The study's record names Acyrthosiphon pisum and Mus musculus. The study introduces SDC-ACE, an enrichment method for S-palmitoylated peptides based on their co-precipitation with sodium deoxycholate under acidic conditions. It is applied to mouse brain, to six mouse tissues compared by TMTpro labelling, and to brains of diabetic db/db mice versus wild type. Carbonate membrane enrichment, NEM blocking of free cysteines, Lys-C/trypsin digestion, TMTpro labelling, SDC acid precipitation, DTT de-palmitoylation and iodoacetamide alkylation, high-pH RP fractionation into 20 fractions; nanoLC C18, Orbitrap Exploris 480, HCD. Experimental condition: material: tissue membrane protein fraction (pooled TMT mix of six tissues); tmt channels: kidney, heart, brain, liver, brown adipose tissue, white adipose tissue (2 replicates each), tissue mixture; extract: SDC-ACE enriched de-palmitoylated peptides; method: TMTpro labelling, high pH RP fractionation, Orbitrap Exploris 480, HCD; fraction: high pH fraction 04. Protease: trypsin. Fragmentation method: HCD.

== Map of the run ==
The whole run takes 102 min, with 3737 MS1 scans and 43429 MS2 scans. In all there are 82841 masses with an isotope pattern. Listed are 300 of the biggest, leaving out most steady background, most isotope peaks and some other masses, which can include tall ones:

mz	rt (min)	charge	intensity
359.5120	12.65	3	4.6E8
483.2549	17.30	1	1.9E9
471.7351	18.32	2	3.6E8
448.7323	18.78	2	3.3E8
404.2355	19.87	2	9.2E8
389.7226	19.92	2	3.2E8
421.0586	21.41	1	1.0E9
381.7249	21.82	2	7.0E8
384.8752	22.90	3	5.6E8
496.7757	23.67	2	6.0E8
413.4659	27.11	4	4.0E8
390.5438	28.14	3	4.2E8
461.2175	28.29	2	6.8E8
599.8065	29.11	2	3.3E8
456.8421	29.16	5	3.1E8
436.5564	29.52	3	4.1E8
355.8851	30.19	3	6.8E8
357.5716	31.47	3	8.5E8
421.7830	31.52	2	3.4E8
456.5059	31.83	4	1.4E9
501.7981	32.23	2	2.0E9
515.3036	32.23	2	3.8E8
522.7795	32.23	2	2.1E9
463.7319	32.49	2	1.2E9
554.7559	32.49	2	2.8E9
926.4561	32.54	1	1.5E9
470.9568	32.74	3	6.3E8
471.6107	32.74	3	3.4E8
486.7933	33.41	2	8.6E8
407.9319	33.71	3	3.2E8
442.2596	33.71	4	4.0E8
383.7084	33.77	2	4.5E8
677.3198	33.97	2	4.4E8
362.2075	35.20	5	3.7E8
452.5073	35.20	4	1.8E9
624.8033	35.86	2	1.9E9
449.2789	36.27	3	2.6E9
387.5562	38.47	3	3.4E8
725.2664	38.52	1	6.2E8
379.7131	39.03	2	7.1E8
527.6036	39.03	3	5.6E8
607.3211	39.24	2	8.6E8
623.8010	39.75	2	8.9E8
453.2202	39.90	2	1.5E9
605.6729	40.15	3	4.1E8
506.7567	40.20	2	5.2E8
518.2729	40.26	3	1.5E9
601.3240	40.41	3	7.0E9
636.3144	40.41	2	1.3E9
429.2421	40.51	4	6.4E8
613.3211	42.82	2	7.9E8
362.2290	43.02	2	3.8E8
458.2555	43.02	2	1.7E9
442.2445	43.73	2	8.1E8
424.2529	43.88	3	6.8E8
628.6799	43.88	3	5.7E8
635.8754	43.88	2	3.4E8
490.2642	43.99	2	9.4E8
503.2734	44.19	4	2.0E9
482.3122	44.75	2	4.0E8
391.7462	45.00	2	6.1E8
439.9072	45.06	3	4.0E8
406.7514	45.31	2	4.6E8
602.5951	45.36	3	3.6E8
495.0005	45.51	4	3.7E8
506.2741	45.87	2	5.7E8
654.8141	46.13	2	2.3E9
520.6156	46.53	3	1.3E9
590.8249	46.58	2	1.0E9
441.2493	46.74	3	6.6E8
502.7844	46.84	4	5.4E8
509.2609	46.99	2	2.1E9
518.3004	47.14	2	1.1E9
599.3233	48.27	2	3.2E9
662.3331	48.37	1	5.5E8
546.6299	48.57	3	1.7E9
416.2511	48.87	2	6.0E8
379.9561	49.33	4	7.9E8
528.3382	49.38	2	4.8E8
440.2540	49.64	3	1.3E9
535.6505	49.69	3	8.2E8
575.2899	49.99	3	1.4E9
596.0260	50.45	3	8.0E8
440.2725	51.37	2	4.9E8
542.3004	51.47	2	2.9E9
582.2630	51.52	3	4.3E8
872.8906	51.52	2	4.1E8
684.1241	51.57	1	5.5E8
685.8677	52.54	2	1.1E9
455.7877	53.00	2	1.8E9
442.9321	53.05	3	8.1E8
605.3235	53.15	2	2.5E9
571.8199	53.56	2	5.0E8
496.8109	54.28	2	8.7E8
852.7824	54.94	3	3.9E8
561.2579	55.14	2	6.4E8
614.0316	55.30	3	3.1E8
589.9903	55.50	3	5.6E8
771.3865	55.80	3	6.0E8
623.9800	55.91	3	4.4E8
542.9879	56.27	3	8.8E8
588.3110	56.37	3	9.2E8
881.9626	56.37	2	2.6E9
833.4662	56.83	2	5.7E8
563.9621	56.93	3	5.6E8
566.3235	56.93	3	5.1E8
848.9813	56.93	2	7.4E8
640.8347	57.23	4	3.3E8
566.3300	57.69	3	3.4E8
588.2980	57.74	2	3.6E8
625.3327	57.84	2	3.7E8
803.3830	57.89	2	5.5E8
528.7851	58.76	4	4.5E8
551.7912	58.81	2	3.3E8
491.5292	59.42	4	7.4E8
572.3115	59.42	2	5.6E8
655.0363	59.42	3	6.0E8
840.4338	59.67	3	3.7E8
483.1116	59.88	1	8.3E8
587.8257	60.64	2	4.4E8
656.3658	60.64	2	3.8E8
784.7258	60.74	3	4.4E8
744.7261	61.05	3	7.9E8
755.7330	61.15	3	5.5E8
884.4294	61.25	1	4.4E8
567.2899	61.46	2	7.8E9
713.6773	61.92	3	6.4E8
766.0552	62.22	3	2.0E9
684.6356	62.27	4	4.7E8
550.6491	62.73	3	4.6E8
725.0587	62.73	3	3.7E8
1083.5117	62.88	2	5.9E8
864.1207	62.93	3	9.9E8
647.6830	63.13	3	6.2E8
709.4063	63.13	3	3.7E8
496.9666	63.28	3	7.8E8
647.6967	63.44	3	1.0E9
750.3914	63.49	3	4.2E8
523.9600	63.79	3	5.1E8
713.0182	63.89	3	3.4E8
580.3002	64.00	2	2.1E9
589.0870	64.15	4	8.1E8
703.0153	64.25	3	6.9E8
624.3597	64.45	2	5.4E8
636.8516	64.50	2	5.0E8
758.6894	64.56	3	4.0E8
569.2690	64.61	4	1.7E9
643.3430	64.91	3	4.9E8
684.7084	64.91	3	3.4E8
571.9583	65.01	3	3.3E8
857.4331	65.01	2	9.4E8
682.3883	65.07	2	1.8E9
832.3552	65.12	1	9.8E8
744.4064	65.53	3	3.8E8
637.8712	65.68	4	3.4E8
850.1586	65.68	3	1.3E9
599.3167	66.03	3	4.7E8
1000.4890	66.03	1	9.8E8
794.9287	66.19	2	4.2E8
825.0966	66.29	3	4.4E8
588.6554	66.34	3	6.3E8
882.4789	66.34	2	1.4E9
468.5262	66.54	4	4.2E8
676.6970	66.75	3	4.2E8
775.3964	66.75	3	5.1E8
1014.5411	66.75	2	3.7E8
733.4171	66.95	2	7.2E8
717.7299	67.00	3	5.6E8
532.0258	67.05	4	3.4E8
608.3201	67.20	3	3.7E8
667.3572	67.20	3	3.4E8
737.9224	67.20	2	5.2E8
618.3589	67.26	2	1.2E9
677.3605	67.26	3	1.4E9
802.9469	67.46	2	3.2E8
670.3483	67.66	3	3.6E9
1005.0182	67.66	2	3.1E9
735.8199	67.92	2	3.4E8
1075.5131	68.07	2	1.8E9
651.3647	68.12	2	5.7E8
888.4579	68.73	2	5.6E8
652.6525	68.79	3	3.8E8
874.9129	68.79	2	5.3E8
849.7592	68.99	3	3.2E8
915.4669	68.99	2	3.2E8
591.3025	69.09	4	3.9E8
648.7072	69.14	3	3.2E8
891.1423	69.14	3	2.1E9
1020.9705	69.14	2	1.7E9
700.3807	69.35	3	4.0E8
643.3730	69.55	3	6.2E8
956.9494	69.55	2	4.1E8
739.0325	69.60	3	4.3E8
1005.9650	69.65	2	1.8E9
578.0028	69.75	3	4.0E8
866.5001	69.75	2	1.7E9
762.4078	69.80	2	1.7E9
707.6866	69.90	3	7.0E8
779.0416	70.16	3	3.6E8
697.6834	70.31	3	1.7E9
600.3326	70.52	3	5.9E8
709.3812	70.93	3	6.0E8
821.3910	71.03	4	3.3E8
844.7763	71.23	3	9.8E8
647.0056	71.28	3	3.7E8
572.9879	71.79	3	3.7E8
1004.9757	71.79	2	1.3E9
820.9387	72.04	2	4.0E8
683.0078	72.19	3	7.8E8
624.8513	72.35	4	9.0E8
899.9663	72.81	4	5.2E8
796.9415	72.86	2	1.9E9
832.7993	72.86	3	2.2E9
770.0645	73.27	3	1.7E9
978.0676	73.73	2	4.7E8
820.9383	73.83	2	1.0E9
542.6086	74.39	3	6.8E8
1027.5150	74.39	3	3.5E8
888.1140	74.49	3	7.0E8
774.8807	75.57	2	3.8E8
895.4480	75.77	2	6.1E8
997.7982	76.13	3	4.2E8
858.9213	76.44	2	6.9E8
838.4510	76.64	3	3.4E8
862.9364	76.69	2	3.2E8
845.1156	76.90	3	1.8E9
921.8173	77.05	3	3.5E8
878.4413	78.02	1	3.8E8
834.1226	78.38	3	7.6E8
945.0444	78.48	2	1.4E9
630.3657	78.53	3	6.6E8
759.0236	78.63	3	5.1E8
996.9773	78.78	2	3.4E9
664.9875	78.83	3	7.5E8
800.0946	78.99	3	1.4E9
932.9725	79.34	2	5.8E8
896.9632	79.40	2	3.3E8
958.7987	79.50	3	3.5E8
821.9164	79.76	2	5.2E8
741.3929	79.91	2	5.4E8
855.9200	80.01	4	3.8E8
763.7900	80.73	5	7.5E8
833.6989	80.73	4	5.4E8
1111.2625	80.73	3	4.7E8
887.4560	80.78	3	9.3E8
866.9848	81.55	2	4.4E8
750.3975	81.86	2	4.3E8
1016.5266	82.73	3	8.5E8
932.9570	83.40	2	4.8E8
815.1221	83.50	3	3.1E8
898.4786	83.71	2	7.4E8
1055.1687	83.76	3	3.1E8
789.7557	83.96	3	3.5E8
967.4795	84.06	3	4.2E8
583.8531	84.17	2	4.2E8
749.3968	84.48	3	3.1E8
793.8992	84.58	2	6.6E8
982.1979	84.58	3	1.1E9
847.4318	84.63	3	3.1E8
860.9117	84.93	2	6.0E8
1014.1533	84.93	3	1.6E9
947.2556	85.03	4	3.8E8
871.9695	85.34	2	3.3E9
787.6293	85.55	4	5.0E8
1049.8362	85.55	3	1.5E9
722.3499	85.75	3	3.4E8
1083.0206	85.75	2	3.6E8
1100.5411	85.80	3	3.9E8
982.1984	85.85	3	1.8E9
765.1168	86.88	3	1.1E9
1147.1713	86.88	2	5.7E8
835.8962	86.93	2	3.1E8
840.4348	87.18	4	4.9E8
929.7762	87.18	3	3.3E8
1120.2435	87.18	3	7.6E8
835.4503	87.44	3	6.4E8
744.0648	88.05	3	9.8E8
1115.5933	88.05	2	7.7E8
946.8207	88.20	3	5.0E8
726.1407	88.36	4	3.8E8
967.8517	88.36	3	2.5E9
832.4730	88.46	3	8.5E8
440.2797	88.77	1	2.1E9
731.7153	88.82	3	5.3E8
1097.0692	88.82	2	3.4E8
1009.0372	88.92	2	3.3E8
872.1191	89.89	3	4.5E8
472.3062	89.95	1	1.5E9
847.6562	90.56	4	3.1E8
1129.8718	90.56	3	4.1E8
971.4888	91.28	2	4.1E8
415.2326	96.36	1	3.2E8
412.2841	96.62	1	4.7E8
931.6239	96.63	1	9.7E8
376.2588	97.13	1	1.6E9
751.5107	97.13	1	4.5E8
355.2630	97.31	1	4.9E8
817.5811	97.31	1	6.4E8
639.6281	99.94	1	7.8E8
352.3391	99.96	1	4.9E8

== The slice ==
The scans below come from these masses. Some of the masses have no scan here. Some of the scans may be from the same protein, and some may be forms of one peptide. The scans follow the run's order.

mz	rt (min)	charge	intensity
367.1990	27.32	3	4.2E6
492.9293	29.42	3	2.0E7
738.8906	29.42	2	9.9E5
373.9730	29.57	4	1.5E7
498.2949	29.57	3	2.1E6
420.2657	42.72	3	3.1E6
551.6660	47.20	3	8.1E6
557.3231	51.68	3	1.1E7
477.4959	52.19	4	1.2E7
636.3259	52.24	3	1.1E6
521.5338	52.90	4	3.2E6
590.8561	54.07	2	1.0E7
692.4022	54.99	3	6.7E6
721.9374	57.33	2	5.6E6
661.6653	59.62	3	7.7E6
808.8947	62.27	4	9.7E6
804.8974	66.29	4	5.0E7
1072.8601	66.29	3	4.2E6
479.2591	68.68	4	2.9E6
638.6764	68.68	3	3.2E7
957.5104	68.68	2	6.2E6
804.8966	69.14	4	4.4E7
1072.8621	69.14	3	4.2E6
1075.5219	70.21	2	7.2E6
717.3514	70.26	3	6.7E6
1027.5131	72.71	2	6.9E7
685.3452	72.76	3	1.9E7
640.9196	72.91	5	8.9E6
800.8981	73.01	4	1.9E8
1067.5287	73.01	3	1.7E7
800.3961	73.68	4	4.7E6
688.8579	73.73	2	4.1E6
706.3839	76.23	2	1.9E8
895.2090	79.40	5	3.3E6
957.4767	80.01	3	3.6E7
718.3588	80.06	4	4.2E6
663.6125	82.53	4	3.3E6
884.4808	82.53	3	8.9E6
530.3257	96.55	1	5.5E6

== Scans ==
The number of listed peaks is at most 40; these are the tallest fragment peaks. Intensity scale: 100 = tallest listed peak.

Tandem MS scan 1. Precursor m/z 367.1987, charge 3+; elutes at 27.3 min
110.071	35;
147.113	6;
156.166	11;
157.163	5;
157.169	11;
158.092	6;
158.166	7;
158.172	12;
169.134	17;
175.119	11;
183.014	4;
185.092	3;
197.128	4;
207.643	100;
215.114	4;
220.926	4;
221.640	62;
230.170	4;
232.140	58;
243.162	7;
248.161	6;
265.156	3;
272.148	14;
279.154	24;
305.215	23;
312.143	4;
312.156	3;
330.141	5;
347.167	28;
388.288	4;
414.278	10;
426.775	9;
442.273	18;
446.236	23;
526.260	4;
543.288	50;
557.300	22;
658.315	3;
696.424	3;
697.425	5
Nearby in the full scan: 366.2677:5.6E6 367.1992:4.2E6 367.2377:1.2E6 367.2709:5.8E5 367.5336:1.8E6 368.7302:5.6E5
Leading candidate: (tmtpro)-HDPVDGR
Chance of being right: 0.99
Not ruled out: none
Assignments:
175.119 → y1
232.140 → y2
347.167 → y3
446.236 → y4
543.288 → y5
272.148 → y5^2
658.315 → y6
442.273 → b1
221.640 → b1^2
557.300 → b2
279.154 → b2^2
158.092 → y1-NH3
215.114 → y2-NH3
330.141 → y3-NH3
526.260 → y5-NH3
414.278 → a1
169.134 → internal PV-CO
197.128 → internal PV
312.156 → internal DPV
110.071 → imm H
305.215 → whole tag

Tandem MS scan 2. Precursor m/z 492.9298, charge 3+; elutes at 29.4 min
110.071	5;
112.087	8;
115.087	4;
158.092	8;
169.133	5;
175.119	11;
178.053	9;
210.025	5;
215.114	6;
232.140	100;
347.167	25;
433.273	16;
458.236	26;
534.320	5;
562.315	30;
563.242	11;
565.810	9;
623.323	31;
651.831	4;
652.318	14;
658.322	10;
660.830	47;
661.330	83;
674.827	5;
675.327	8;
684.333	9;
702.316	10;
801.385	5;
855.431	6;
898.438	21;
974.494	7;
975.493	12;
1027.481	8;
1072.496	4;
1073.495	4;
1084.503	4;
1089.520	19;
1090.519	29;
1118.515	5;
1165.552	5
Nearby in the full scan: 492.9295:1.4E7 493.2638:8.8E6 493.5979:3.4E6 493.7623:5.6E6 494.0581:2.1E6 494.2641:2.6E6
Leading candidate: (tmtpro)-QEPVRTDDGR
Chance of being right: 0.99
Not ruled out: none
Assignments:
175.119 → y1
232.140 → y2
347.167 → y3
563.242 → y5
458.236 → y8^2
433.273 → b1
562.315 → b2
565.810 → b7^2
623.323 → b8^2
651.831 → b9^2
158.092 → y1-NH3
215.114 → y2-NH3
702.316 → y6-NH3
801.385 → y7-NH3
898.438 → y8-NH3
1027.481 → y9-NH3
534.320 → a2
684.333 → internal PVRTDD
112.087 → imm R-NH3

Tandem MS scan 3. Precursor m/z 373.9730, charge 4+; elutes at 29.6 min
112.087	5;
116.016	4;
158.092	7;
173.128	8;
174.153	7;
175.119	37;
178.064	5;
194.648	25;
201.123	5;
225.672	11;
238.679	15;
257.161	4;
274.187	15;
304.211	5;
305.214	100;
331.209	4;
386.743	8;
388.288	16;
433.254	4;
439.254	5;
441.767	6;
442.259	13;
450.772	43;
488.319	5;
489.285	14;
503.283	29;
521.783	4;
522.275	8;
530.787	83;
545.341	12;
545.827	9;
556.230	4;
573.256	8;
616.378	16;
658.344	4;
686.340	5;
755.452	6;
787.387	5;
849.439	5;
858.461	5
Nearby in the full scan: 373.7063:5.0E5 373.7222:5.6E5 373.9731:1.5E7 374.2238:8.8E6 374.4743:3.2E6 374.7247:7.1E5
Leading candidate: K(tmtpro)C(cam)QRAGITVR
Chance of being right: 0.50
Not ruled out: (tmtpro)-KC(cam)QRAGITVR - 0.45
Assignments for the first candidate:
175.119 → y1
274.187 → y2
488.319 → y4
545.341 → y5
616.378 → y6
386.743 → y7^2
450.772 → y8^2
530.787 → y9^2
439.254 → b4^2
503.283 → b6^2
158.092 → y1-NH3
257.161 → y2-NH3
755.452 → y7-NH3
441.767 → y8-H2O^2
442.259 → y8-NH3^2
521.783 → y9-H2O^2
522.275 → y9-NH3^2
173.128 → internal TV-CO
201.123 → internal TV
112.087 → imm R-NH3
305.214 → whole tag

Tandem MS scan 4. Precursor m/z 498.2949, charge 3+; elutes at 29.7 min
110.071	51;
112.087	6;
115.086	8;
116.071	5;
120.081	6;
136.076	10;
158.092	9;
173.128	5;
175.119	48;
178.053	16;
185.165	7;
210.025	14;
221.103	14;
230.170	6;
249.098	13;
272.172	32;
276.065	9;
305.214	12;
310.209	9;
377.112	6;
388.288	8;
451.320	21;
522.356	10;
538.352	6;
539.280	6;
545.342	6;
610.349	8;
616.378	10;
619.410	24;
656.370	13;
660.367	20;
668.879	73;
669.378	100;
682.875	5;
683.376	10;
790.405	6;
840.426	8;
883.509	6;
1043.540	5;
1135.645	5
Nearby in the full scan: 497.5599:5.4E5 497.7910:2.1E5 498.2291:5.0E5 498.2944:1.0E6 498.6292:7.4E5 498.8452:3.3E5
Leading candidate: K(tmtpro)C(cam)QRAGITVR
Chance of being right: 0.45
Not ruled out: (tmtpro)-KC(cam)QRAGITVR - 0.40
Assignments for the first candidate:
175.119 → y1
545.342 → y5
616.378 → y6
610.349 → b8^2
158.092 → y1-NH3
883.509 → y8-NH3
1043.540 → y9-NH3
112.087 → imm R-NH3
305.214 → whole tag

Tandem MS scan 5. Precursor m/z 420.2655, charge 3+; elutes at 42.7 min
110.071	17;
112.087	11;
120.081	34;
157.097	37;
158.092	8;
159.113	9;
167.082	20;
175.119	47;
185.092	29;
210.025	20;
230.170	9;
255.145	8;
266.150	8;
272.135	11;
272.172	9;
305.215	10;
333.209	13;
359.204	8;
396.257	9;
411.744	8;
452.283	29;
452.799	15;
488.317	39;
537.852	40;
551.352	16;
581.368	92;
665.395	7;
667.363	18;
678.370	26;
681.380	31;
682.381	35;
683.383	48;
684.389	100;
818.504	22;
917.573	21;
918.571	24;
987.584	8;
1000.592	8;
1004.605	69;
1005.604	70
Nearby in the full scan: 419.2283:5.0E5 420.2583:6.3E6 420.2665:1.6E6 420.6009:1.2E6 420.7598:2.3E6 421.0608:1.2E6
Leading candidate: PSVALK(tmtpro)SPR
Chance of being right: 0.99
Not ruled out: none
Assignments:
175.119 → y1
272.172 → y2
359.204 → y3
396.257 → y4^2
452.799 → y5^2
488.317 → y6^2
537.852 → y7^2
581.368 → y8^2
185.092 → b2
158.092 → y1-NH3
255.145 → y2-NH3
167.082 → b2-H2O
266.150 → b3-H2O
157.097 → a2
112.087 → imm R-NH3
305.215 → whole tag

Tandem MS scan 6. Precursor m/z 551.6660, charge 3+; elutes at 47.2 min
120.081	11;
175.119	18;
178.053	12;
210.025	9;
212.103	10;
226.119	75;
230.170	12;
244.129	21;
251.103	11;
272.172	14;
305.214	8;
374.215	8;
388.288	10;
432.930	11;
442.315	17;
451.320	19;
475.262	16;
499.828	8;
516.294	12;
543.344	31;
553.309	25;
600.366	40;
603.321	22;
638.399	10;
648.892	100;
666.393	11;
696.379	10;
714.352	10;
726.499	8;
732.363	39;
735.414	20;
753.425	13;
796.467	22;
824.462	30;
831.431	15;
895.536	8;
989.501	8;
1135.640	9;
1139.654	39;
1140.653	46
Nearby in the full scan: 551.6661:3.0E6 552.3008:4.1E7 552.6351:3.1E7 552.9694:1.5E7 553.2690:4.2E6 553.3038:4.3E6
Leading candidate: GSVLPNSDK(tmtpro)K(tmtpro)
Chance of being right: 0.99
Not ruled out: none
Assignments:
451.320 → y1
442.315 → y2^2
499.828 → y3^2
543.344 → y4^2
600.366 → y5^2
648.892 → y6^2
244.129 → b3
226.119 → b3-H2O
305.214 → whole tag

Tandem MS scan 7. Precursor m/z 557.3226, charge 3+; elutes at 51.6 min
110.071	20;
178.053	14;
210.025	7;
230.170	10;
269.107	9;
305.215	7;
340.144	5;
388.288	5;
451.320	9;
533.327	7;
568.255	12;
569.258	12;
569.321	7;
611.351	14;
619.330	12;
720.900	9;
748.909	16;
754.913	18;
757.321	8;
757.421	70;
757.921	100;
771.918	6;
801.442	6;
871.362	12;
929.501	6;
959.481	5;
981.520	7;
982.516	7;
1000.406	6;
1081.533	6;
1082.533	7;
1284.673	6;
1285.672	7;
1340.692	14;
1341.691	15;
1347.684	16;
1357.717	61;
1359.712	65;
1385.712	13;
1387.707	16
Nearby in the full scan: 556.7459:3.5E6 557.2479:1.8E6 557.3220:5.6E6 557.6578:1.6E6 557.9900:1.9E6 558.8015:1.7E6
Leading candidate: (tmtpro)-IDREQIC(cam)K(tmtpro)
Chance of being right: 0.90
Not ruled out: none
Assignments:
451.320 → y1
611.351 → y2
569.321 → y6^2
533.327 → b2
801.442 → b4-NH3
929.501 → b5-NH3
305.215 → whole tag

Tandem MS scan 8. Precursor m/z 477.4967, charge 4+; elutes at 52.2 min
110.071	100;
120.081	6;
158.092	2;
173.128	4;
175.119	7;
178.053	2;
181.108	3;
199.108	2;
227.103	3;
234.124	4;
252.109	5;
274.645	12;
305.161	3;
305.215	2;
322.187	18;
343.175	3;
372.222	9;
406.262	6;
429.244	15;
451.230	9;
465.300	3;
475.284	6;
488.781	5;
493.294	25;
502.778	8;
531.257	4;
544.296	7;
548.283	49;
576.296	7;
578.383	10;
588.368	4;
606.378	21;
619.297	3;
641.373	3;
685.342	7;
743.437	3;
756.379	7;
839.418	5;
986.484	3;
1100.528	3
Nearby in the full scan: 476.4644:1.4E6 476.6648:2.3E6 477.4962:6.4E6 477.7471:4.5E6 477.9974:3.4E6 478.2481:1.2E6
Leading candidate: (tmtpro)-TSIHNFM(ox)AHPEFR
Chance of being right: 0.99
Not ruled out: none
Assignments:
175.119 → y1
322.187 → y2
451.230 → y3
548.283 → y4
274.645 → y4^2
685.342 → y5
343.175 → y5^2
756.379 → y6
406.262 → b1
493.294 → b2
606.378 → b3
743.437 → b4
372.222 → b4^2
429.244 → b5^2
502.778 → b6^2
576.296 → b7^2
158.092 → y1-NH3
305.161 → y2-NH3
531.257 → y4-NH3
839.418 → y7-CH4SO
986.484 → y8-CH4SO
1100.528 → y9-CH4SO
475.284 → b2-H2O
588.368 → b3-H2O
465.300 → a2
578.383 → a3
199.108 → internal PE-CO
227.103 → internal PE
252.109 → internal HN
110.071 → imm H
120.081 → imm F
305.215 → whole tag

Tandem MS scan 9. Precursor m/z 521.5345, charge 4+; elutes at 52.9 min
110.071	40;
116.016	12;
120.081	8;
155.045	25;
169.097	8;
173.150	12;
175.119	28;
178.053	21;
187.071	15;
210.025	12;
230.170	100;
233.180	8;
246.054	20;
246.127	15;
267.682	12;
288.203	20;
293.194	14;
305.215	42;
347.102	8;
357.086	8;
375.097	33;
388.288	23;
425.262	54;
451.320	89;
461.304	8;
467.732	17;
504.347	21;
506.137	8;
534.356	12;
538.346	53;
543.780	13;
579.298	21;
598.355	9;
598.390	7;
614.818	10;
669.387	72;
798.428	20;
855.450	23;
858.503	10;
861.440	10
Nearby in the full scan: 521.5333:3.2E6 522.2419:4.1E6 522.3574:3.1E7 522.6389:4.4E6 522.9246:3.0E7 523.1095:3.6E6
Leading candidate: C(cam)IVHIHTPAGAAVSAM(ox)K(tmtpro)
Chance of being right: 0.90
Not ruled out: none
Assignments:
451.320 → y1
598.355 → y2
669.387 → y3
861.440 → b7
543.780 → b10^2
579.298 → b11^2
614.818 → b12^2
534.356 → y2-CH4SO
246.127 → a2
110.071 → imm H
305.215 → whole tag

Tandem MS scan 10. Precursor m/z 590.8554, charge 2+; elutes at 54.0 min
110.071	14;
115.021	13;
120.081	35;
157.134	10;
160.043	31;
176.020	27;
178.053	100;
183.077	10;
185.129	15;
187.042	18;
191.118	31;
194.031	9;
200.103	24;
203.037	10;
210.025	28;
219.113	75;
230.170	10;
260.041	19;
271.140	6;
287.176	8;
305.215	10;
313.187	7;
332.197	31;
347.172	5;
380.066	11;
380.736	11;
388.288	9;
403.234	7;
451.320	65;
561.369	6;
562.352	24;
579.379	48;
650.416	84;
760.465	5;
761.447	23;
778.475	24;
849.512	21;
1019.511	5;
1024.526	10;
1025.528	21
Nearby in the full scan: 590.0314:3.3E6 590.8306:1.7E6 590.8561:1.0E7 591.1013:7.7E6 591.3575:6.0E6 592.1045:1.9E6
Leading candidate: FALAQAQK(tmtpro)
Chance of being right: 0.99
Not ruled out: none
Assignments:
451.320 → y1
579.379 → y2
650.416 → y3
778.475 → y4
849.512 → y5
219.113 → b2
332.197 → b3
403.234 → b4
561.369 → y2-H2O
562.352 → y2-NH3
760.465 → y4-H2O
761.447 → y4-NH3
191.118 → a2
157.134 → internal AL-CO
185.129 → internal AL
200.103 → internal AQ
271.140 → internal AQA
313.187 → internal LAQ
120.081 → imm F
305.215 → whole tag

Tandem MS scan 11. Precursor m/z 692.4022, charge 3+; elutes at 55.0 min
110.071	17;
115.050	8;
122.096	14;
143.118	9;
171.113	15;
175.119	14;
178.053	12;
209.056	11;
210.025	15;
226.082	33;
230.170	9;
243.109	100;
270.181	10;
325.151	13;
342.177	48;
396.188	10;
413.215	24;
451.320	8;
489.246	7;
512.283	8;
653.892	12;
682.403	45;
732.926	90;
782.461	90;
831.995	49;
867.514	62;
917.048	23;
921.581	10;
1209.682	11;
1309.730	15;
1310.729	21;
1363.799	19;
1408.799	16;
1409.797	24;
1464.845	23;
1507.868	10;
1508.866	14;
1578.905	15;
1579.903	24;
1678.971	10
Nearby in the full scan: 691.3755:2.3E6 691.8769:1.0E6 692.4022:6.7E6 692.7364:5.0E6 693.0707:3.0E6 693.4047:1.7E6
Leading candidate: NQVAVVTGGGTGIGK(tmtpro)AVSR
Chance of being right: 0.99
Not ruled out: none
Assignments:
175.119 → y1
921.581 → y6
653.892 → y11^2
1363.799 → y12
682.403 → y12^2
1464.845 → y13
732.926 → y13^2
782.461 → y14^2
831.995 → y15^2
867.514 → y16^2
917.048 → y17^2
243.109 → b2
342.177 → b3
413.215 → b4
512.283 → b5
226.082 → b2-NH3
325.151 → b3-NH3
396.188 → b4-NH3
115.050 → internal GG
143.118 → internal VA-CO
171.113 → internal VA
270.181 → internal VAV

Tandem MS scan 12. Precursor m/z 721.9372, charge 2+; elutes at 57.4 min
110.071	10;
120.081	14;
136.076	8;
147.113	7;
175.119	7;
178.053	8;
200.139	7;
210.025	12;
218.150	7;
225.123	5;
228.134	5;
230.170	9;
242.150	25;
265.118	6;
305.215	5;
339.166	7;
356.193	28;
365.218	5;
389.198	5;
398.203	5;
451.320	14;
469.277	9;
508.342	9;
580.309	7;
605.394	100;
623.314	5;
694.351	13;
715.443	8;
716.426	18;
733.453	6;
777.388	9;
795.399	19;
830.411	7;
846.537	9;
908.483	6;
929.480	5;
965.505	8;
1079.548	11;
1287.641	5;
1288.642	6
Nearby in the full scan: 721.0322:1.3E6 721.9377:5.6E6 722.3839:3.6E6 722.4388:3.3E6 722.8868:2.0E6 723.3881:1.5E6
Leading candidate: LQNLQLQPGK(tmtpro)
Chance of being right: 0.99
Not ruled out: none
Assignments:
451.320 → y1
508.342 → y2
605.394 → y3
733.453 → y4
846.537 → y5
242.150 → b2
356.193 → b3
469.277 → b4
715.443 → y4-H2O
716.426 → y4-NH3
225.123 → b2-NH3
339.166 → b3-NH3
580.309 → b5-NH3
200.139 → internal NL-CO
228.134 → internal NL
305.215 → whole tag

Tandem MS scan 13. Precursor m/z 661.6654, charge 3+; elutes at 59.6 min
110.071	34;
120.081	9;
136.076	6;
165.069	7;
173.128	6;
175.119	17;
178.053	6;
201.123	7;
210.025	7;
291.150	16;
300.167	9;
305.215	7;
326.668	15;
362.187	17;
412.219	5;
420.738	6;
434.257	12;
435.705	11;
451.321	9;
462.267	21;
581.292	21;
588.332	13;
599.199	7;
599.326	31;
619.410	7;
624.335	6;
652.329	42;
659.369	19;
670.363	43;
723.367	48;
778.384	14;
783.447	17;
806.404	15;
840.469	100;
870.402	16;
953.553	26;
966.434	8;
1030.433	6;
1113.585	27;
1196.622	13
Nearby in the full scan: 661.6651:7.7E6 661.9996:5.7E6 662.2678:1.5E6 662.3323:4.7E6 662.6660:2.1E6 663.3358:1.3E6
Leading candidate: (tmtpro)-EM(ox)AAM(ox)C(cam)LGLAHSLSR
Chance of being right: 0.99
Not ruled out: none
Assignments:
175.119 → y1
462.267 → y4
599.326 → y5
300.167 → y5^2
670.363 → y6
783.447 → y7
840.469 → y8
420.738 → y8^2
953.553 → y9
1113.585 → y10
434.257 → b1
581.292 → b2
652.329 → b3
723.367 → b4
870.402 → b5
1030.433 → b6
1196.622 → y11-CH4SO
588.332 → b3-CH4SO
659.369 → b4-CH4SO
806.404 → b5-CH4SO
966.434 → b6-CH4SO
624.335 → a3
173.128 → internal SL-CO
201.123 → internal SL
110.071 → imm H
305.215 → whole tag

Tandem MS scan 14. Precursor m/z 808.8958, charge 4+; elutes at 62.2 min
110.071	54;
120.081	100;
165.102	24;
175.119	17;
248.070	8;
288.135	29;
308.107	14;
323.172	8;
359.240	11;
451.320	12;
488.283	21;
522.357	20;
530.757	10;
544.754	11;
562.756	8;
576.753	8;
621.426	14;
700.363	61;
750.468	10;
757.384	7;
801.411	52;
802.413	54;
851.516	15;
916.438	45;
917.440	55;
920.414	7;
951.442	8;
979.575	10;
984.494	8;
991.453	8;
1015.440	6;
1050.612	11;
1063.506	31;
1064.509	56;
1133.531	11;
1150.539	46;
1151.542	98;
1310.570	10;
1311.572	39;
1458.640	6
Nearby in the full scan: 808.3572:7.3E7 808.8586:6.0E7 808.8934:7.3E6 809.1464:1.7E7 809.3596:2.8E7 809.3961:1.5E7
Leading candidate: (tmtpro)-SEM(ox)EM(ox)AHLYSLC(cam)DAAHAQTEVAK(tmtpro)
Chance of being right: 0.90
Not ruled out: none
Assignments:
451.320 → y1
522.357 → y2
621.426 → y3
750.468 → y4
851.516 → y5
979.575 → y6
1050.612 → y7
984.494 → y15^2
1015.440 → b6
576.753 → b7^2
951.442 → b6-CH4SO
110.071 → imm H

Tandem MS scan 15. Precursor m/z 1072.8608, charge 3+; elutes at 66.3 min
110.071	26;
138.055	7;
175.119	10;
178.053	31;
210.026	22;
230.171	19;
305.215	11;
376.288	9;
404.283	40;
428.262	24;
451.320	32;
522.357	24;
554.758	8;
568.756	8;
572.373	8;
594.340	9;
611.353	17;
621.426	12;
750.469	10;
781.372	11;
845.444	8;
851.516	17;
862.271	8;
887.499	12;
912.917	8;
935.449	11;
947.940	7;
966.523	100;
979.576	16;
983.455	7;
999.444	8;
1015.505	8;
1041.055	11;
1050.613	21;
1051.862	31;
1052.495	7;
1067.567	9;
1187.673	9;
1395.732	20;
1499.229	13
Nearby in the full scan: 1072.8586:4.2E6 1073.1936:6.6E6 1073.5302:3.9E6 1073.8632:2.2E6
Against scan 14, this peptide measures about 15.99 Da lighter. The peaks in common include scan 14's y1, y2, y3, y4, y5, y6 and y7. Shifted by that mass, divided by the ion's charge: that scan's b6 to 999.444, b7^2 to 568.756.
Leading candidate: (tmtpro)-SEMEM(ox)AHLYSLC(cam)DAAHAQTEVAK(tmtpro)
Chance of being right: 0.95
Not ruled out: none
Assignments:
451.320 → y1
522.357 → y2
621.426 → y3
750.469 → y4
851.516 → y5
979.576 → y6
1050.613 → y7
1187.673 → y8
594.340 → y8^2
781.372 → b4
999.444 → b6
568.756 → b7^2
935.449 → b6-CH4SO
110.071 → imm H
305.215 → whole tag

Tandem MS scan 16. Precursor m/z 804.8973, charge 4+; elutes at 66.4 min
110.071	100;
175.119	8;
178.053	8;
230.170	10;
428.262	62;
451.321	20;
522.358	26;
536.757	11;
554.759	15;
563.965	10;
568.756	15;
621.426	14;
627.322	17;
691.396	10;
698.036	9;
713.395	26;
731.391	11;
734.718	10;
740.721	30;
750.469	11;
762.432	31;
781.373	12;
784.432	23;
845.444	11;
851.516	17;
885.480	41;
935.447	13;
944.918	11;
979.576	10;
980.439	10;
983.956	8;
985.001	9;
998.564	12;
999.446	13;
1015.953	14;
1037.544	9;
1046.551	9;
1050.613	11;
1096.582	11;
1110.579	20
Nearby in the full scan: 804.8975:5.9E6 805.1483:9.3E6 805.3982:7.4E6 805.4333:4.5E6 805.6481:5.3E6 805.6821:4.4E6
Same neutral mass as scan 15, in a different charge state and at about the same time. Recurring here: that scan's b7^2, y1, y2, y3, y4, y5, y6 and y7.
Leading candidate: (tmtpro)-SEMEM(ox)AHLYSLC(cam)DAAHAQTEVAK(tmtpro)
Chance of being right: 0.85
Not ruled out: none
Assignments:
451.321 → y1
522.358 → y2
621.426 → y3
750.469 → y4
851.516 → y5
979.576 → y6
1050.613 → y7
781.373 → b4
999.446 → b6
568.756 → b7^2
935.447 → b6-CH4SO
110.071 → imm H

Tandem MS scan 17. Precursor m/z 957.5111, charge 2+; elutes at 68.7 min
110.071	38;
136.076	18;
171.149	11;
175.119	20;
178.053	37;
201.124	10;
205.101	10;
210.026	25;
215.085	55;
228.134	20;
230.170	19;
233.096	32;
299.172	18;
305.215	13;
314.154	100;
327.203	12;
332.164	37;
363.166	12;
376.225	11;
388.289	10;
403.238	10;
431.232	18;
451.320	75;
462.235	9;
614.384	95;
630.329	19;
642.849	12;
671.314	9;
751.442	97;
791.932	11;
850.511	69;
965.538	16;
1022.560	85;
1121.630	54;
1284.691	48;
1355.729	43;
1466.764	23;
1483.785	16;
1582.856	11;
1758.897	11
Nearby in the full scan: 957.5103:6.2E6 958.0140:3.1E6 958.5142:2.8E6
Leading candidate: MTVVQAYVGDVHYK(tmtpro)
Chance of being right: 0.99
Not ruled out: none
Assignments:
451.320 → y1
614.384 → y2
751.442 → y3
850.511 → y4
965.538 → y5
1022.560 → y6
1121.630 → y7
1284.691 → y8
642.849 → y8^2
1355.729 → y9
1483.785 → y10
1582.856 → y11
791.932 → y11^2
233.096 → b2
332.164 → b3
431.232 → b4
630.329 → b6
1466.764 → y10-NH3
215.085 → b2-H2O
314.154 → b3-H2O
205.101 → a2
403.238 → a4
201.124 → internal TV
228.134 → internal VQ
299.172 → internal VQA
327.203 → internal VVQ
363.166 → internal QAY
462.235 → internal VQAY
110.071 → imm H
136.076 → imm Y
305.215 → whole tag

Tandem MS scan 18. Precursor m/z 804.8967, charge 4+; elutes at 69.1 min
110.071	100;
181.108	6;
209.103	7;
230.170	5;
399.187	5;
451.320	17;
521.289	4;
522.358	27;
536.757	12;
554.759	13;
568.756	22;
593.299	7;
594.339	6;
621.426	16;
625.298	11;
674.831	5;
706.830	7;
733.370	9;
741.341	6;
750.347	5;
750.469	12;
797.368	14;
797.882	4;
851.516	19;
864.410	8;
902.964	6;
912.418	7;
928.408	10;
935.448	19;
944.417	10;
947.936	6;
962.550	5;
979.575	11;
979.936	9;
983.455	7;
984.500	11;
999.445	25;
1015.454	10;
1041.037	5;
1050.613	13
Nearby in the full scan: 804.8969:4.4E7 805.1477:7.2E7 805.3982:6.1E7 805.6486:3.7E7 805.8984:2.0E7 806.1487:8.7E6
Same precursor as scan 16, but 3 min later. A modification may sit on another residue here, which would move the fragments between the two sites. Recurring here: scan 16's b7^2, y1, y2, y3, y4, y5, y6 and y7.
Leading candidate: (tmtpro)-SEM(ox)EMAHLYSLC(cam)DAAHAQTEVAK(tmtpro)
Chance of being right: 0.99
Not ruled out: none
Assignments:
451.320 → y1
522.358 → y2
621.426 → y3
750.469 → y4
851.516 → y5
979.575 → y6
1050.613 → y7
594.339 → y8^2
902.964 → y14^2
984.500 → y15^2
1041.037 → y16^2
674.831 → y21^4
521.289 → b2
797.368 → b4
928.408 → b5
999.445 → b6
568.756 → b7^2
625.298 → b8^2
706.830 → b9^2
750.347 → b10^2
944.417 → b13^2
979.936 → b14^2
1015.454 → b15^2
962.550 → y6-NH3
733.370 → b4-CH4SO
864.410 → b5-CH4SO
935.448 → b6-CH4SO
741.341 → b10-H2O^2
797.882 → b11-H2O^2
181.108 → internal AH-CO
209.103 → internal AH
110.071 → imm H

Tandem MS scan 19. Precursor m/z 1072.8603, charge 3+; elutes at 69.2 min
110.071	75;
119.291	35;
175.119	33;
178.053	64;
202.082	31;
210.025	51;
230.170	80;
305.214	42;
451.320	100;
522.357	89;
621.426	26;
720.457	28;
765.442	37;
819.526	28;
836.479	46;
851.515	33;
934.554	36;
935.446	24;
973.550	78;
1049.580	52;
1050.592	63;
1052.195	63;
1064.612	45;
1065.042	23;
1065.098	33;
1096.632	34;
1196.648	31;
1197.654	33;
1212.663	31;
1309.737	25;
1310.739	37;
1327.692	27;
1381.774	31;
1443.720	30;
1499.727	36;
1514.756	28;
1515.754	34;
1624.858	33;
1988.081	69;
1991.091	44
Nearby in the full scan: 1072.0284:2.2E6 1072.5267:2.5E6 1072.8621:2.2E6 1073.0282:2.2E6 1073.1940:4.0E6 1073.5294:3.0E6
Leading candidate: (tmtpro)-SEMEM(ox)AHLYSLC(cam)DAAHAQTEVAK(tmtpro)
Chance of being right: 0.35
Not ruled out: (tmtpro)-SEM(ox)EMAHLYSLC(cam)DAAHAQTEVAK(tmtpro) - 0.25
Assignments for the first candidate:
451.320 → y1
522.357 → y2
621.426 → y3
851.515 → y5
935.446 → b6-CH4SO
110.071 → imm H
305.214 → whole tag

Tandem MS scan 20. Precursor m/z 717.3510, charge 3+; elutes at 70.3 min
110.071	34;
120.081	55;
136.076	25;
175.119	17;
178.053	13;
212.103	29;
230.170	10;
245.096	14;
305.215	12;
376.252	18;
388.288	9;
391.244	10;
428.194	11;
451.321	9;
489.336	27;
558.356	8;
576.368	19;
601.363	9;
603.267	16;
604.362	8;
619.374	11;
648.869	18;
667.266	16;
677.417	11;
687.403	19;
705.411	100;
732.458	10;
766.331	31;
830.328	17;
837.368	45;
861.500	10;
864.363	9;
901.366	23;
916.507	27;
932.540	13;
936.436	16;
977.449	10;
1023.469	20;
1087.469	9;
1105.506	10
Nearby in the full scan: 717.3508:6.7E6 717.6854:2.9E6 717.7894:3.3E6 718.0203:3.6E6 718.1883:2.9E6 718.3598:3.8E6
Leading candidate: (tmtpro)-AISEPNFSVAYANM(ox)C(cam)R
Chance of being right: 0.99
Not ruled out: none
Assignments:
175.119 → y1
667.266 → y5
830.328 → y6
901.366 → y7
1087.469 → y9
376.252 → b1
489.336 → b2
576.368 → b3
705.411 → b4
916.507 → b6
603.267 → y5-CH4SO
766.331 → y6-CH4SO
837.368 → y7-CH4SO
936.436 → y8-CH4SO
1023.469 → y9-CH4SO
558.356 → b3-H2O
687.403 → b4-H2O
677.417 → a4
212.103 → internal PN
120.081 → imm F
136.076 → imm Y
305.215 → whole tag

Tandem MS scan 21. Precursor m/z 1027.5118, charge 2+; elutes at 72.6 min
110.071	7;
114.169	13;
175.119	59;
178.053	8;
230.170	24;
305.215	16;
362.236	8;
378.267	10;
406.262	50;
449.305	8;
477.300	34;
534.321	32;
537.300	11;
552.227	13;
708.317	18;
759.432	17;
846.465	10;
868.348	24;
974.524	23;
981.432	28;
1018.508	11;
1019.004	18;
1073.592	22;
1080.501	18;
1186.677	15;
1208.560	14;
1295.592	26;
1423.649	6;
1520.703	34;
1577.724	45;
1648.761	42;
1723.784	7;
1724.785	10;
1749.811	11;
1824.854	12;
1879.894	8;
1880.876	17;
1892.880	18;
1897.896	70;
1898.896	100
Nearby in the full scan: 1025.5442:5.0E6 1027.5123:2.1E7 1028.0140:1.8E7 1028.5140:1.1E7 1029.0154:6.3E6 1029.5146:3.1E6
Leading candidate: (tmtpro)-TAGPQSQVLC(cam)GVMMDR
Chance of being right: 0.99
Not ruled out: none
Assignments:
175.119 → y1
552.227 → y4
708.317 → y6
868.348 → y7
981.432 → y8
1080.501 → y9
1208.560 → y10
1295.592 → y11
1423.649 → y12
1520.703 → y13
1577.724 → y14
1648.761 → y15
406.262 → b1
477.300 → b2
534.321 → b3
759.432 → b5
846.465 → b6
974.524 → b7
1073.592 → b8
1186.677 → b9
1879.894 → b15
378.267 → a1
449.305 → a2
1018.508 → prec-H2O^2
1019.004 → prec-NH3^2
305.215 → whole tag

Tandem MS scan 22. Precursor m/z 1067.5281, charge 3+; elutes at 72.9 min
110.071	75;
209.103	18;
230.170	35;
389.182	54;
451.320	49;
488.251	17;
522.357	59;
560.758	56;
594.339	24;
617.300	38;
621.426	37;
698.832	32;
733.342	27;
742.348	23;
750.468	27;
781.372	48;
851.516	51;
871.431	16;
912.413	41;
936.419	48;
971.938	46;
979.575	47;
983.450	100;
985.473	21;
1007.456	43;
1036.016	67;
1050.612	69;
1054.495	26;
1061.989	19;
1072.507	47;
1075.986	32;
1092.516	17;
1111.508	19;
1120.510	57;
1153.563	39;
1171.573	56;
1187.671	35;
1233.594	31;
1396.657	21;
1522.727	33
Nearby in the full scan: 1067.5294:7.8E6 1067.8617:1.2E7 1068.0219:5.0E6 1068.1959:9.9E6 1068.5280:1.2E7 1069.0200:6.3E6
Against scan 18, the neutral mass is about 16.00 Da lighter. The peaks in common include that scan's y1, y2, y3, y4, y5, y6, y7 and y8^2. Shifted by that mass, divided by the ion's charge: that scan's b4 to 781.372, b5 to 912.413, b6 to 983.450, b7^2 to 560.758, b8^2 to 617.300.
Leading candidate: (tmtpro)-SEMEMAHLYSLC(cam)DAAHAQTEVAK(tmtpro)
Chance of being right: 0.99
Not ruled out: none
Assignments:
451.320 → y1
522.357 → y2
621.426 → y3
750.468 → y4
851.516 → y5
979.575 → y6
1050.612 → y7
1187.671 → y8
594.339 → y8^2
781.372 → b4
912.413 → b5
983.450 → b6
1120.510 → b7
560.758 → b7^2
1233.594 → b8
617.300 → b8^2
1396.657 → b9
698.832 → b9^2
742.348 → b10^2
936.419 → b13^2
971.938 → b14^2
1007.456 → b15^2
1075.986 → b16^2
1111.508 → b17^2
733.342 → b10-H2O^2
1092.516 → a7
209.103 → internal AH
110.071 → imm H

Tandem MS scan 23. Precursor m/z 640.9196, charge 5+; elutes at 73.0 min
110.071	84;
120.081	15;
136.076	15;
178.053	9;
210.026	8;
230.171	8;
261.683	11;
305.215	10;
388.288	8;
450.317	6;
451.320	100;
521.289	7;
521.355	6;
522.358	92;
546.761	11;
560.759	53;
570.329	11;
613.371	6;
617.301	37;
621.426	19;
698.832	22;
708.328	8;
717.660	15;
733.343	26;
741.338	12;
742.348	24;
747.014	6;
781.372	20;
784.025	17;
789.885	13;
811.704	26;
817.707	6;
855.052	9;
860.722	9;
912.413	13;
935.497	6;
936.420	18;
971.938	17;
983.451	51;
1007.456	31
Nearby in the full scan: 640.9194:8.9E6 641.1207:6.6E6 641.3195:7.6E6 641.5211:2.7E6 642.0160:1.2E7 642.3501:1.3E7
Same neutral mass as scan 22, at another charge and at about the same time. Recurring here: that scan's b9^2, b10^2, b13^2, b14^2, b15^2, y1, y2 and y3.
Leading candidate: (tmtpro)-SEMEMAHLYSLC(cam)DAAHAQTEVAK(tmtpro)
Chance of being right: 0.99
Not ruled out: none
Assignments:
451.320 → y1
522.358 → y2
261.683 → y2^2
621.426 → y3
521.289 → b2
781.372 → b4
912.413 → b5
983.451 → b6
560.759 → b7^2
617.301 → b8^2
698.832 → b9^2
742.348 → b10^2
936.420 → b13^2
971.938 → b14^2
1007.456 → b15^2
717.660 → b16^3
741.338 → b17^3
784.025 → b18^3
817.707 → b19^3
860.722 → b20^3
733.343 → b10-H2O^2
789.885 → b11-H2O^2
110.071 → imm H
136.076 → imm Y
305.215 → whole tag

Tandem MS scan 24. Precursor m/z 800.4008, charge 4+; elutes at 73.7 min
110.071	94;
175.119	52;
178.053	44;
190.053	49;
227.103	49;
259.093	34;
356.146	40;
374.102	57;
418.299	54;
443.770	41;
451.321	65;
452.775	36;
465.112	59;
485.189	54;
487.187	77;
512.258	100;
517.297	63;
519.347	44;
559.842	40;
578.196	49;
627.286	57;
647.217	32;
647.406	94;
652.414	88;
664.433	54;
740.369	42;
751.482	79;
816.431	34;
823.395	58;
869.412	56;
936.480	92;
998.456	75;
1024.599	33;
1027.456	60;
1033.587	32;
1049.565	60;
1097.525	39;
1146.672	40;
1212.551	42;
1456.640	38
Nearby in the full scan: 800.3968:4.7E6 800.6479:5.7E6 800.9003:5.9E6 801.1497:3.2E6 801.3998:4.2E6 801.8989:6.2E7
Leading candidate: LTQK(tmtpro)EEIPEEELNEDVEEIDHAER
Chance of being right: 0.90
Not ruled out: none
Assignments:
175.119 → y1
512.258 → y4
627.286 → y5
740.369 → y6
869.412 → y7
998.456 → y8
1097.525 → y9
1212.551 → y10
452.775 → b5^2
1033.587 → b6
517.297 → b6^2
1146.672 → b7
443.770 → b5-H2O^2
356.146 → internal PEE
485.189 → internal PEEE
110.071 → imm H

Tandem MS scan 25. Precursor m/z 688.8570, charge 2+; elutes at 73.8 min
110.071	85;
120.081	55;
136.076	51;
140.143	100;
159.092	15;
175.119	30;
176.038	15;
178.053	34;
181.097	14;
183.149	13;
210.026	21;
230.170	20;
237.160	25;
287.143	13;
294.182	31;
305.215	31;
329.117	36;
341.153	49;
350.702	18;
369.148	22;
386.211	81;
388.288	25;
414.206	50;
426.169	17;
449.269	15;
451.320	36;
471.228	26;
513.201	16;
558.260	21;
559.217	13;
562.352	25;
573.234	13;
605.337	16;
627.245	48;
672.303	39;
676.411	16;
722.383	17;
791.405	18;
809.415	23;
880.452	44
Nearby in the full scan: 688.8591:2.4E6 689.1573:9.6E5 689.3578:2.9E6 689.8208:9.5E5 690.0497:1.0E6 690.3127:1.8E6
Leading candidate: (tmtpro)-SGLC(cam)SALTTY
Chance of being right: 0.70
Not ruled out: none
Assignments:
449.269 → b2
562.352 → b3
722.383 → b4
809.415 → b5
880.452 → b6
791.405 → b5-H2O
136.076 → imm Y
305.215 → whole tag

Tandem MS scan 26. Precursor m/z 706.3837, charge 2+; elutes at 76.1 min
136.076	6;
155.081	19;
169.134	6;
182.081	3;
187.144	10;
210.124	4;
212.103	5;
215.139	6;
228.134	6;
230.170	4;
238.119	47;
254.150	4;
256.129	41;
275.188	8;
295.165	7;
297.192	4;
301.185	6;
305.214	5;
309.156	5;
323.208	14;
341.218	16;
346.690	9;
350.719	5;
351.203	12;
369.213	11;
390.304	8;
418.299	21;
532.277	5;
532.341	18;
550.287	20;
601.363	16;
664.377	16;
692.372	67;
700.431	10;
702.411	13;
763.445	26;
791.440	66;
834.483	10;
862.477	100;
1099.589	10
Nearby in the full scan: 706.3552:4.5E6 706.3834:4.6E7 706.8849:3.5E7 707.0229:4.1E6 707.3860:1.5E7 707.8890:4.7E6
Leading candidate: (tmtpro)-INC(cam)VAPGTIY
Chance of being right: 0.99
Not ruled out: none
Assignments:
182.081 → y1
295.165 → y2
550.287 → y5
418.299 → b1
532.341 → b2
692.372 → b3
791.440 → b4
862.477 → b5
532.277 → y5-H2O
1099.589 → b8-H2O
390.304 → a1
664.377 → a3
763.445 → a4
834.483 → a5
155.081 → internal PG
187.144 → internal TI-CO
215.139 → internal TI
238.119 → internal PGT-H2O
256.129 → internal PGT
369.213 → internal PGTI
136.076 → imm Y
305.214 → whole tag

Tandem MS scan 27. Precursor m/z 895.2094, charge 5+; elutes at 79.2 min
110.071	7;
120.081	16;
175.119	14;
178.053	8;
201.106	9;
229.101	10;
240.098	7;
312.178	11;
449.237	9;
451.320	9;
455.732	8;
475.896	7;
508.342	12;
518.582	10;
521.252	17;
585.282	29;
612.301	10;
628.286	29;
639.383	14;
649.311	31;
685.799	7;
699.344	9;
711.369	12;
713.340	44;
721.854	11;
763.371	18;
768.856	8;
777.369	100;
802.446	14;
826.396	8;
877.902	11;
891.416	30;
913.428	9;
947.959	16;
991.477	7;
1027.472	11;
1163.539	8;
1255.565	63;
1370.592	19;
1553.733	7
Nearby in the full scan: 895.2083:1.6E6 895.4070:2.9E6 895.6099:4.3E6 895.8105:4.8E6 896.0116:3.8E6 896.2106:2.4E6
Leading candidate: (tmtpro)-RGTMC(cam)MQQQQPMLSTQDFNMAAEIDPMNSDVYHHR
Chance of being right: 0.99
Not ruled out: none
Assignments:
175.119 → y1
312.178 → y2
449.237 → y3
612.301 → y4
711.369 → y5
826.396 → y6
913.428 → y7
1027.472 → y8
1255.565 → y10
628.286 → y10^2
1370.592 → y11
685.799 → y11^2
877.902 → y15^2
455.732 → b5^2
521.252 → b6^2
585.282 → b7^2
649.311 → b8^2
713.340 → b9^2
1553.733 → b10
777.369 → b10^2
891.416 → b12^2
947.959 → b13^2
991.477 → b14^2
1163.539 → b17^2
768.856 → b10-NH3^2
201.106 → internal PM-CO
229.101 → internal PM
110.071 → imm H
120.081 → imm F

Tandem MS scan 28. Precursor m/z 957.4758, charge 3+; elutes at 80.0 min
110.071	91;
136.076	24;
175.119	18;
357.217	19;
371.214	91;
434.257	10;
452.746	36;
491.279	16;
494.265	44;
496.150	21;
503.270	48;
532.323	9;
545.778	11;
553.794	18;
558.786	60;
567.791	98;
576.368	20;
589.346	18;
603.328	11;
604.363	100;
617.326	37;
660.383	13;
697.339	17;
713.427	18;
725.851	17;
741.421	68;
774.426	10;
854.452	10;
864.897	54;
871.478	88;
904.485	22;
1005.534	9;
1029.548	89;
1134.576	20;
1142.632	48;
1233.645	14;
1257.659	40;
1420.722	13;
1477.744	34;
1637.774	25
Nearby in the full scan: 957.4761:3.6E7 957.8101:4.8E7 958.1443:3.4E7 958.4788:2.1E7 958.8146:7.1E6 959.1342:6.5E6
Leading candidate: (tmtpro)-EGLHYTEVC(cam)GYDIASPNAGPLFR
Chance of being right: 0.99
Not ruled out: none
Assignments:
175.119 → y1
532.323 → y4
589.346 → y5
660.383 → y6
774.426 → y7
871.478 → y8
1029.548 → y10
1142.632 → y11
1257.659 → y12
1420.722 → y13
1477.744 → y14
1637.774 → y15
434.257 → b1
491.279 → b2
604.363 → b3
741.421 → b4
371.214 → b4^2
904.485 → b5
452.746 → b5^2
1005.534 → b6
503.270 → b6^2
1134.576 → b7
567.791 → b7^2
1233.645 → b8
617.326 → b8^2
697.339 → b9^2
725.851 → b10^2
864.897 → b12^2
854.452 → y8-NH3
494.265 → b6-H2O^2
558.786 → b7-H2O^2
576.368 → a3
713.427 → a4
496.150 → internal C(cam)GYD
110.071 → imm H
136.076 → imm Y

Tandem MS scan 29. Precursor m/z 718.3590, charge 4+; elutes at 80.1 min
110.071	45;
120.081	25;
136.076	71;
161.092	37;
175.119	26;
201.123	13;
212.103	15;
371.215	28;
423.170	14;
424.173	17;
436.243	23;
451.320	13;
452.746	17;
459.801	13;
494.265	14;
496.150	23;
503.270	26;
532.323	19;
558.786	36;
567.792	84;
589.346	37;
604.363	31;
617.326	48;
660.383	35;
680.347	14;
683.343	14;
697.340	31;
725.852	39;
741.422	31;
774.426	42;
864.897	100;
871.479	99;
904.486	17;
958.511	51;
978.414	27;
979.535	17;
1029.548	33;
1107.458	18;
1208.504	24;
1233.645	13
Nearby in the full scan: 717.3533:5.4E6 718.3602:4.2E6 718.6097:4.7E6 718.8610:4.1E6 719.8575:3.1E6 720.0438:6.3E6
Same neutral mass as scan 28, at another charge and at about the same time. Recurring here: scan 28's b12^2, y1, y4, y5, y6, y7, y8 and y10.
Leading candidate: (tmtpro)-EGLHYTEVC(cam)GYDIASPNAGPLFR
Chance of being right: 0.99
Not ruled out: none
Assignments:
175.119 → y1
532.323 → y4
589.346 → y5
660.383 → y6
774.426 → y7
871.479 → y8
436.243 → y8^2
958.511 → y9
1029.548 → y10
604.363 → b3
741.422 → b4
371.215 → b4^2
904.486 → b5
452.746 → b5^2
503.270 → b6^2
567.792 → b7^2
1233.645 → b8
617.326 → b8^2
697.340 → b9^2
725.852 → b10^2
864.897 → b12^2
494.265 → b6-H2O^2
558.786 → b7-H2O^2
212.103 → internal PN
496.150 → internal C(cam)GYD
110.071 → imm H
120.081 → imm F
136.076 → imm Y

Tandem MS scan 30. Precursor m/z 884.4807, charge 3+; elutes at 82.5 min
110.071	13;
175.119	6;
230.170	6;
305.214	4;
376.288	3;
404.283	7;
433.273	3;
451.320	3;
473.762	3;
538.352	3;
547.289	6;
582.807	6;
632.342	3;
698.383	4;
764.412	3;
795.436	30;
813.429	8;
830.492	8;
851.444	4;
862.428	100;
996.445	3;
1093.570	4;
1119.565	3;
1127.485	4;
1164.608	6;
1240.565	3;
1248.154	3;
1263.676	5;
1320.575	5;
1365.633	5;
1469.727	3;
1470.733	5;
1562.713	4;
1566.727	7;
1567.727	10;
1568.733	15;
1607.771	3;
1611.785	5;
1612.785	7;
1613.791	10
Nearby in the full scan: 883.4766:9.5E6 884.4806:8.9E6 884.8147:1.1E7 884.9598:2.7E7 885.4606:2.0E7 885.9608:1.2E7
Leading candidate: (tmtpro)-QTETSLEAVLLETHPC(cam)SK(tmtpro)
Chance of being right: 0.99
Not ruled out: none
Assignments:
451.320 → y1
538.352 → y2
698.383 → y3
795.436 → y4
433.273 → b1
764.412 → b4
851.444 → b5
1093.570 → b7
1164.608 → b8
1263.676 → b9
110.071 → imm H
305.214 → whole tag

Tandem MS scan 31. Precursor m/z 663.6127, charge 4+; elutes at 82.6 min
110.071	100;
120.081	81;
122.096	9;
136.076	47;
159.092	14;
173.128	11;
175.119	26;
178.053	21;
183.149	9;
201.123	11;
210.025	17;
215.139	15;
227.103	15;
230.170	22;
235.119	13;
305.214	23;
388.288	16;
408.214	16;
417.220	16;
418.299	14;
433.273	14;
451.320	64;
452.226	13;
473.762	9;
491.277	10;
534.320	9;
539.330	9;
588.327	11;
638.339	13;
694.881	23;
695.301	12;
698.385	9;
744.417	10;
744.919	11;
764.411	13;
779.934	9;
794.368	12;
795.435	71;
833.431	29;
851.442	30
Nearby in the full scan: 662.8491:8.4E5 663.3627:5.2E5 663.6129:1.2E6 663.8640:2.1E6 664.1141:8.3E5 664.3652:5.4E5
Same neutral mass as scan 30, in a different charge state and at about the same time. Recurring here: scan 30's b1, b4, b5, y1, y3 and y4.
Leading candidate: (tmtpro)-QTETSLEAVLLETHPC(cam)SK(tmtpro)
Chance of being right: 0.99
Not ruled out: none
Assignments:
451.320 → y1
698.385 → y3
795.435 → y4
638.339 → y8^2
694.881 → y9^2
744.417 → y10^2
779.934 → y11^2
433.273 → b1
534.320 → b2
764.411 → b4
851.442 → b5
833.431 → b5-H2O
173.128 → internal SL-CO
201.123 → internal SL
235.119 → internal HP
110.071 → imm H
305.214 → whole tag
744.919 → y10^2+i

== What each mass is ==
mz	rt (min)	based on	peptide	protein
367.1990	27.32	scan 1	(tmtpro)-HDPVDGR	Micu1
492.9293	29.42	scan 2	(tmtpro)-QEPVRTDDGR	Rhob
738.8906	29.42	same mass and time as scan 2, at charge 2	(tmtpro)-QEPVRTDDGR	Rhob
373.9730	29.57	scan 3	K(tmtpro)C(cam)QRAGITVR (site uncertain)	Atp2b2 (or a close relative)
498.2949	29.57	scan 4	K(tmtpro)C(cam)QRAGITVR (site uncertain)	Atp2b2 (or a close relative)
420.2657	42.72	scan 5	PSVALK(tmtpro)SPR	Scp2
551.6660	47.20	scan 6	GSVLPNSDK(tmtpro)K(tmtpro)	Scp2
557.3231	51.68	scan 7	(tmtpro)-IDREQIC(cam)K(tmtpro)	Pcdh10
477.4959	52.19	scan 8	(tmtpro)-TSIHNFM(ox)AHPEFR	Atp2b2
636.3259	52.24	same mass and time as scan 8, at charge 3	(tmtpro)-TSIHNFM(ox)AHPEFR	Atp2b2
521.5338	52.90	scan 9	C(cam)IVHIHTPAGAAVSAM(ox)K(tmtpro)	Add1
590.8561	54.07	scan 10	FALAQAQK(tmtpro)	Tomm70
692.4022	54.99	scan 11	NQVAVVTGGGTGIGK(tmtpro)AVSR	Pecr
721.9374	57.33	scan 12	LQNLQLQPGK(tmtpro)	Scp2
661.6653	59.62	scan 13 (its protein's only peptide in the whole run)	(tmtpro)-EM(ox)AAM(ox)C(cam)LGLAHSLSR	Nop58 (rests on one peptide)
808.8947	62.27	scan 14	(tmtpro)-SEM(ox)EM(ox)AHLYSLC(cam)DAAHAQTEVAK(tmtpro)	Tomm70
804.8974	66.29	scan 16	(tmtpro)-SEMEM(ox)AHLYSLC(cam)DAAHAQTEVAK(tmtpro)	Tomm70
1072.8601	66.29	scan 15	(tmtpro)-SEMEM(ox)AHLYSLC(cam)DAAHAQTEVAK(tmtpro)	Tomm70
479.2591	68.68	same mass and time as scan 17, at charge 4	MTVVQAYVGDVHYK(tmtpro)	Atp2b2
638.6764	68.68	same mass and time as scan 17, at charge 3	MTVVQAYVGDVHYK(tmtpro)	Atp2b2
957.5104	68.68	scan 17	MTVVQAYVGDVHYK(tmtpro)	Atp2b2
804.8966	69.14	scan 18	(tmtpro)-SEM(ox)EMAHLYSLC(cam)DAAHAQTEVAK(tmtpro)	Tomm70
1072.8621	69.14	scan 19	(tmtpro)-SEMEM(ox)AHLYSLC(cam)DAAHAQTEVAK(tmtpro) (only a guess)	Tomm70, if the peptide is right
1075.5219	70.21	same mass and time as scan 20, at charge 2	(tmtpro)-AISEPNFSVAYANM(ox)C(cam)R	Eif4g1
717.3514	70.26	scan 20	(tmtpro)-AISEPNFSVAYANM(ox)C(cam)R	Eif4g1
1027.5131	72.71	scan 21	(tmtpro)-TAGPQSQVLC(cam)GVMMDR	Add1
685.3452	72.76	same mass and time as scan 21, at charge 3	(tmtpro)-TAGPQSQVLC(cam)GVMMDR	Add1
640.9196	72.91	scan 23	(tmtpro)-SEMEMAHLYSLC(cam)DAAHAQTEVAK(tmtpro)	Tomm70
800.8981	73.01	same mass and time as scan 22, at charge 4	(tmtpro)-SEMEMAHLYSLC(cam)DAAHAQTEVAK(tmtpro)	Tomm70
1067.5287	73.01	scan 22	(tmtpro)-SEMEMAHLYSLC(cam)DAAHAQTEVAK(tmtpro)	Tomm70
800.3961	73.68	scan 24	LTQK(tmtpro)EEIPEEELNEDVEEIDHAER	Atp2b2
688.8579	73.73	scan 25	(tmtpro)-SGLC(cam)SALTTY (uncertain)	Micu1, if the peptide is right
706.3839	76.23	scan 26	(tmtpro)-INC(cam)VAPGTIY	Pecr
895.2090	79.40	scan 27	(tmtpro)-RGTMC(cam)MQQQQPMLSTQDFNMAAEIDPMNSDVYHHR	Tomm70
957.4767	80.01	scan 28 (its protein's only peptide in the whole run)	(tmtpro)-EGLHYTEVC(cam)GYDIASPNAGPLFR	Tpp2 (rests on one peptide)
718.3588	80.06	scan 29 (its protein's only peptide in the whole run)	(tmtpro)-EGLHYTEVC(cam)GYDIASPNAGPLFR	Tpp2 (rests on one peptide)
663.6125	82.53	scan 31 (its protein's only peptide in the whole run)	(tmtpro)-QTETSLEAVLLETHPC(cam)SK(tmtpro)	Psmg1 (rests on one peptide)
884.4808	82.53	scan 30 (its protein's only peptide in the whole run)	(tmtpro)-QTETSLEAVLLETHPC(cam)SK(tmtpro)	Psmg1 (rests on one peptide)
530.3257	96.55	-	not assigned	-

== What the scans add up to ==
- Scans 3, 4, 8, 17 and 24: 4 peptides of Plasma membrane calcium-transporting ATPase 2 (Atp2b2, Q9R0K7). These scans cover residues 464-477, 674-683, 1053-1076 and 1117-1129 of its 1198 residues. 1 of the peptides could also come from a close relative.
- Scans 5, 6 and 12: 3 peptides of Sterol carrier protein 2 (Scp2, P32020). These scans cover residues 2-10, 483-492 and 535-544 of its 547 residues.
- Scans 9 and 21: 2 peptides of Alpha-adducin (Add1, Q9QYC0). These scans cover residues 236-252 and 516-531 of its 735 residues.
- Scans 10, 14, 15, 16, 18, 22, 23 and 27: 3 peptides of Mitochondrial import receptor subunit TOM70 (Tomm70, Q9CZW5). These scans cover residues 376-410, 437-444 and 580-602 of its 611 residues. Scan 19 may belong here too.
- Scans 11 and 26: 2 peptides of Peroxisomal trans-2-enoyl-CoA reductase (Pecr, Q99MZ7). These scans cover residues 18-36 and 196-205 of its 303 residues.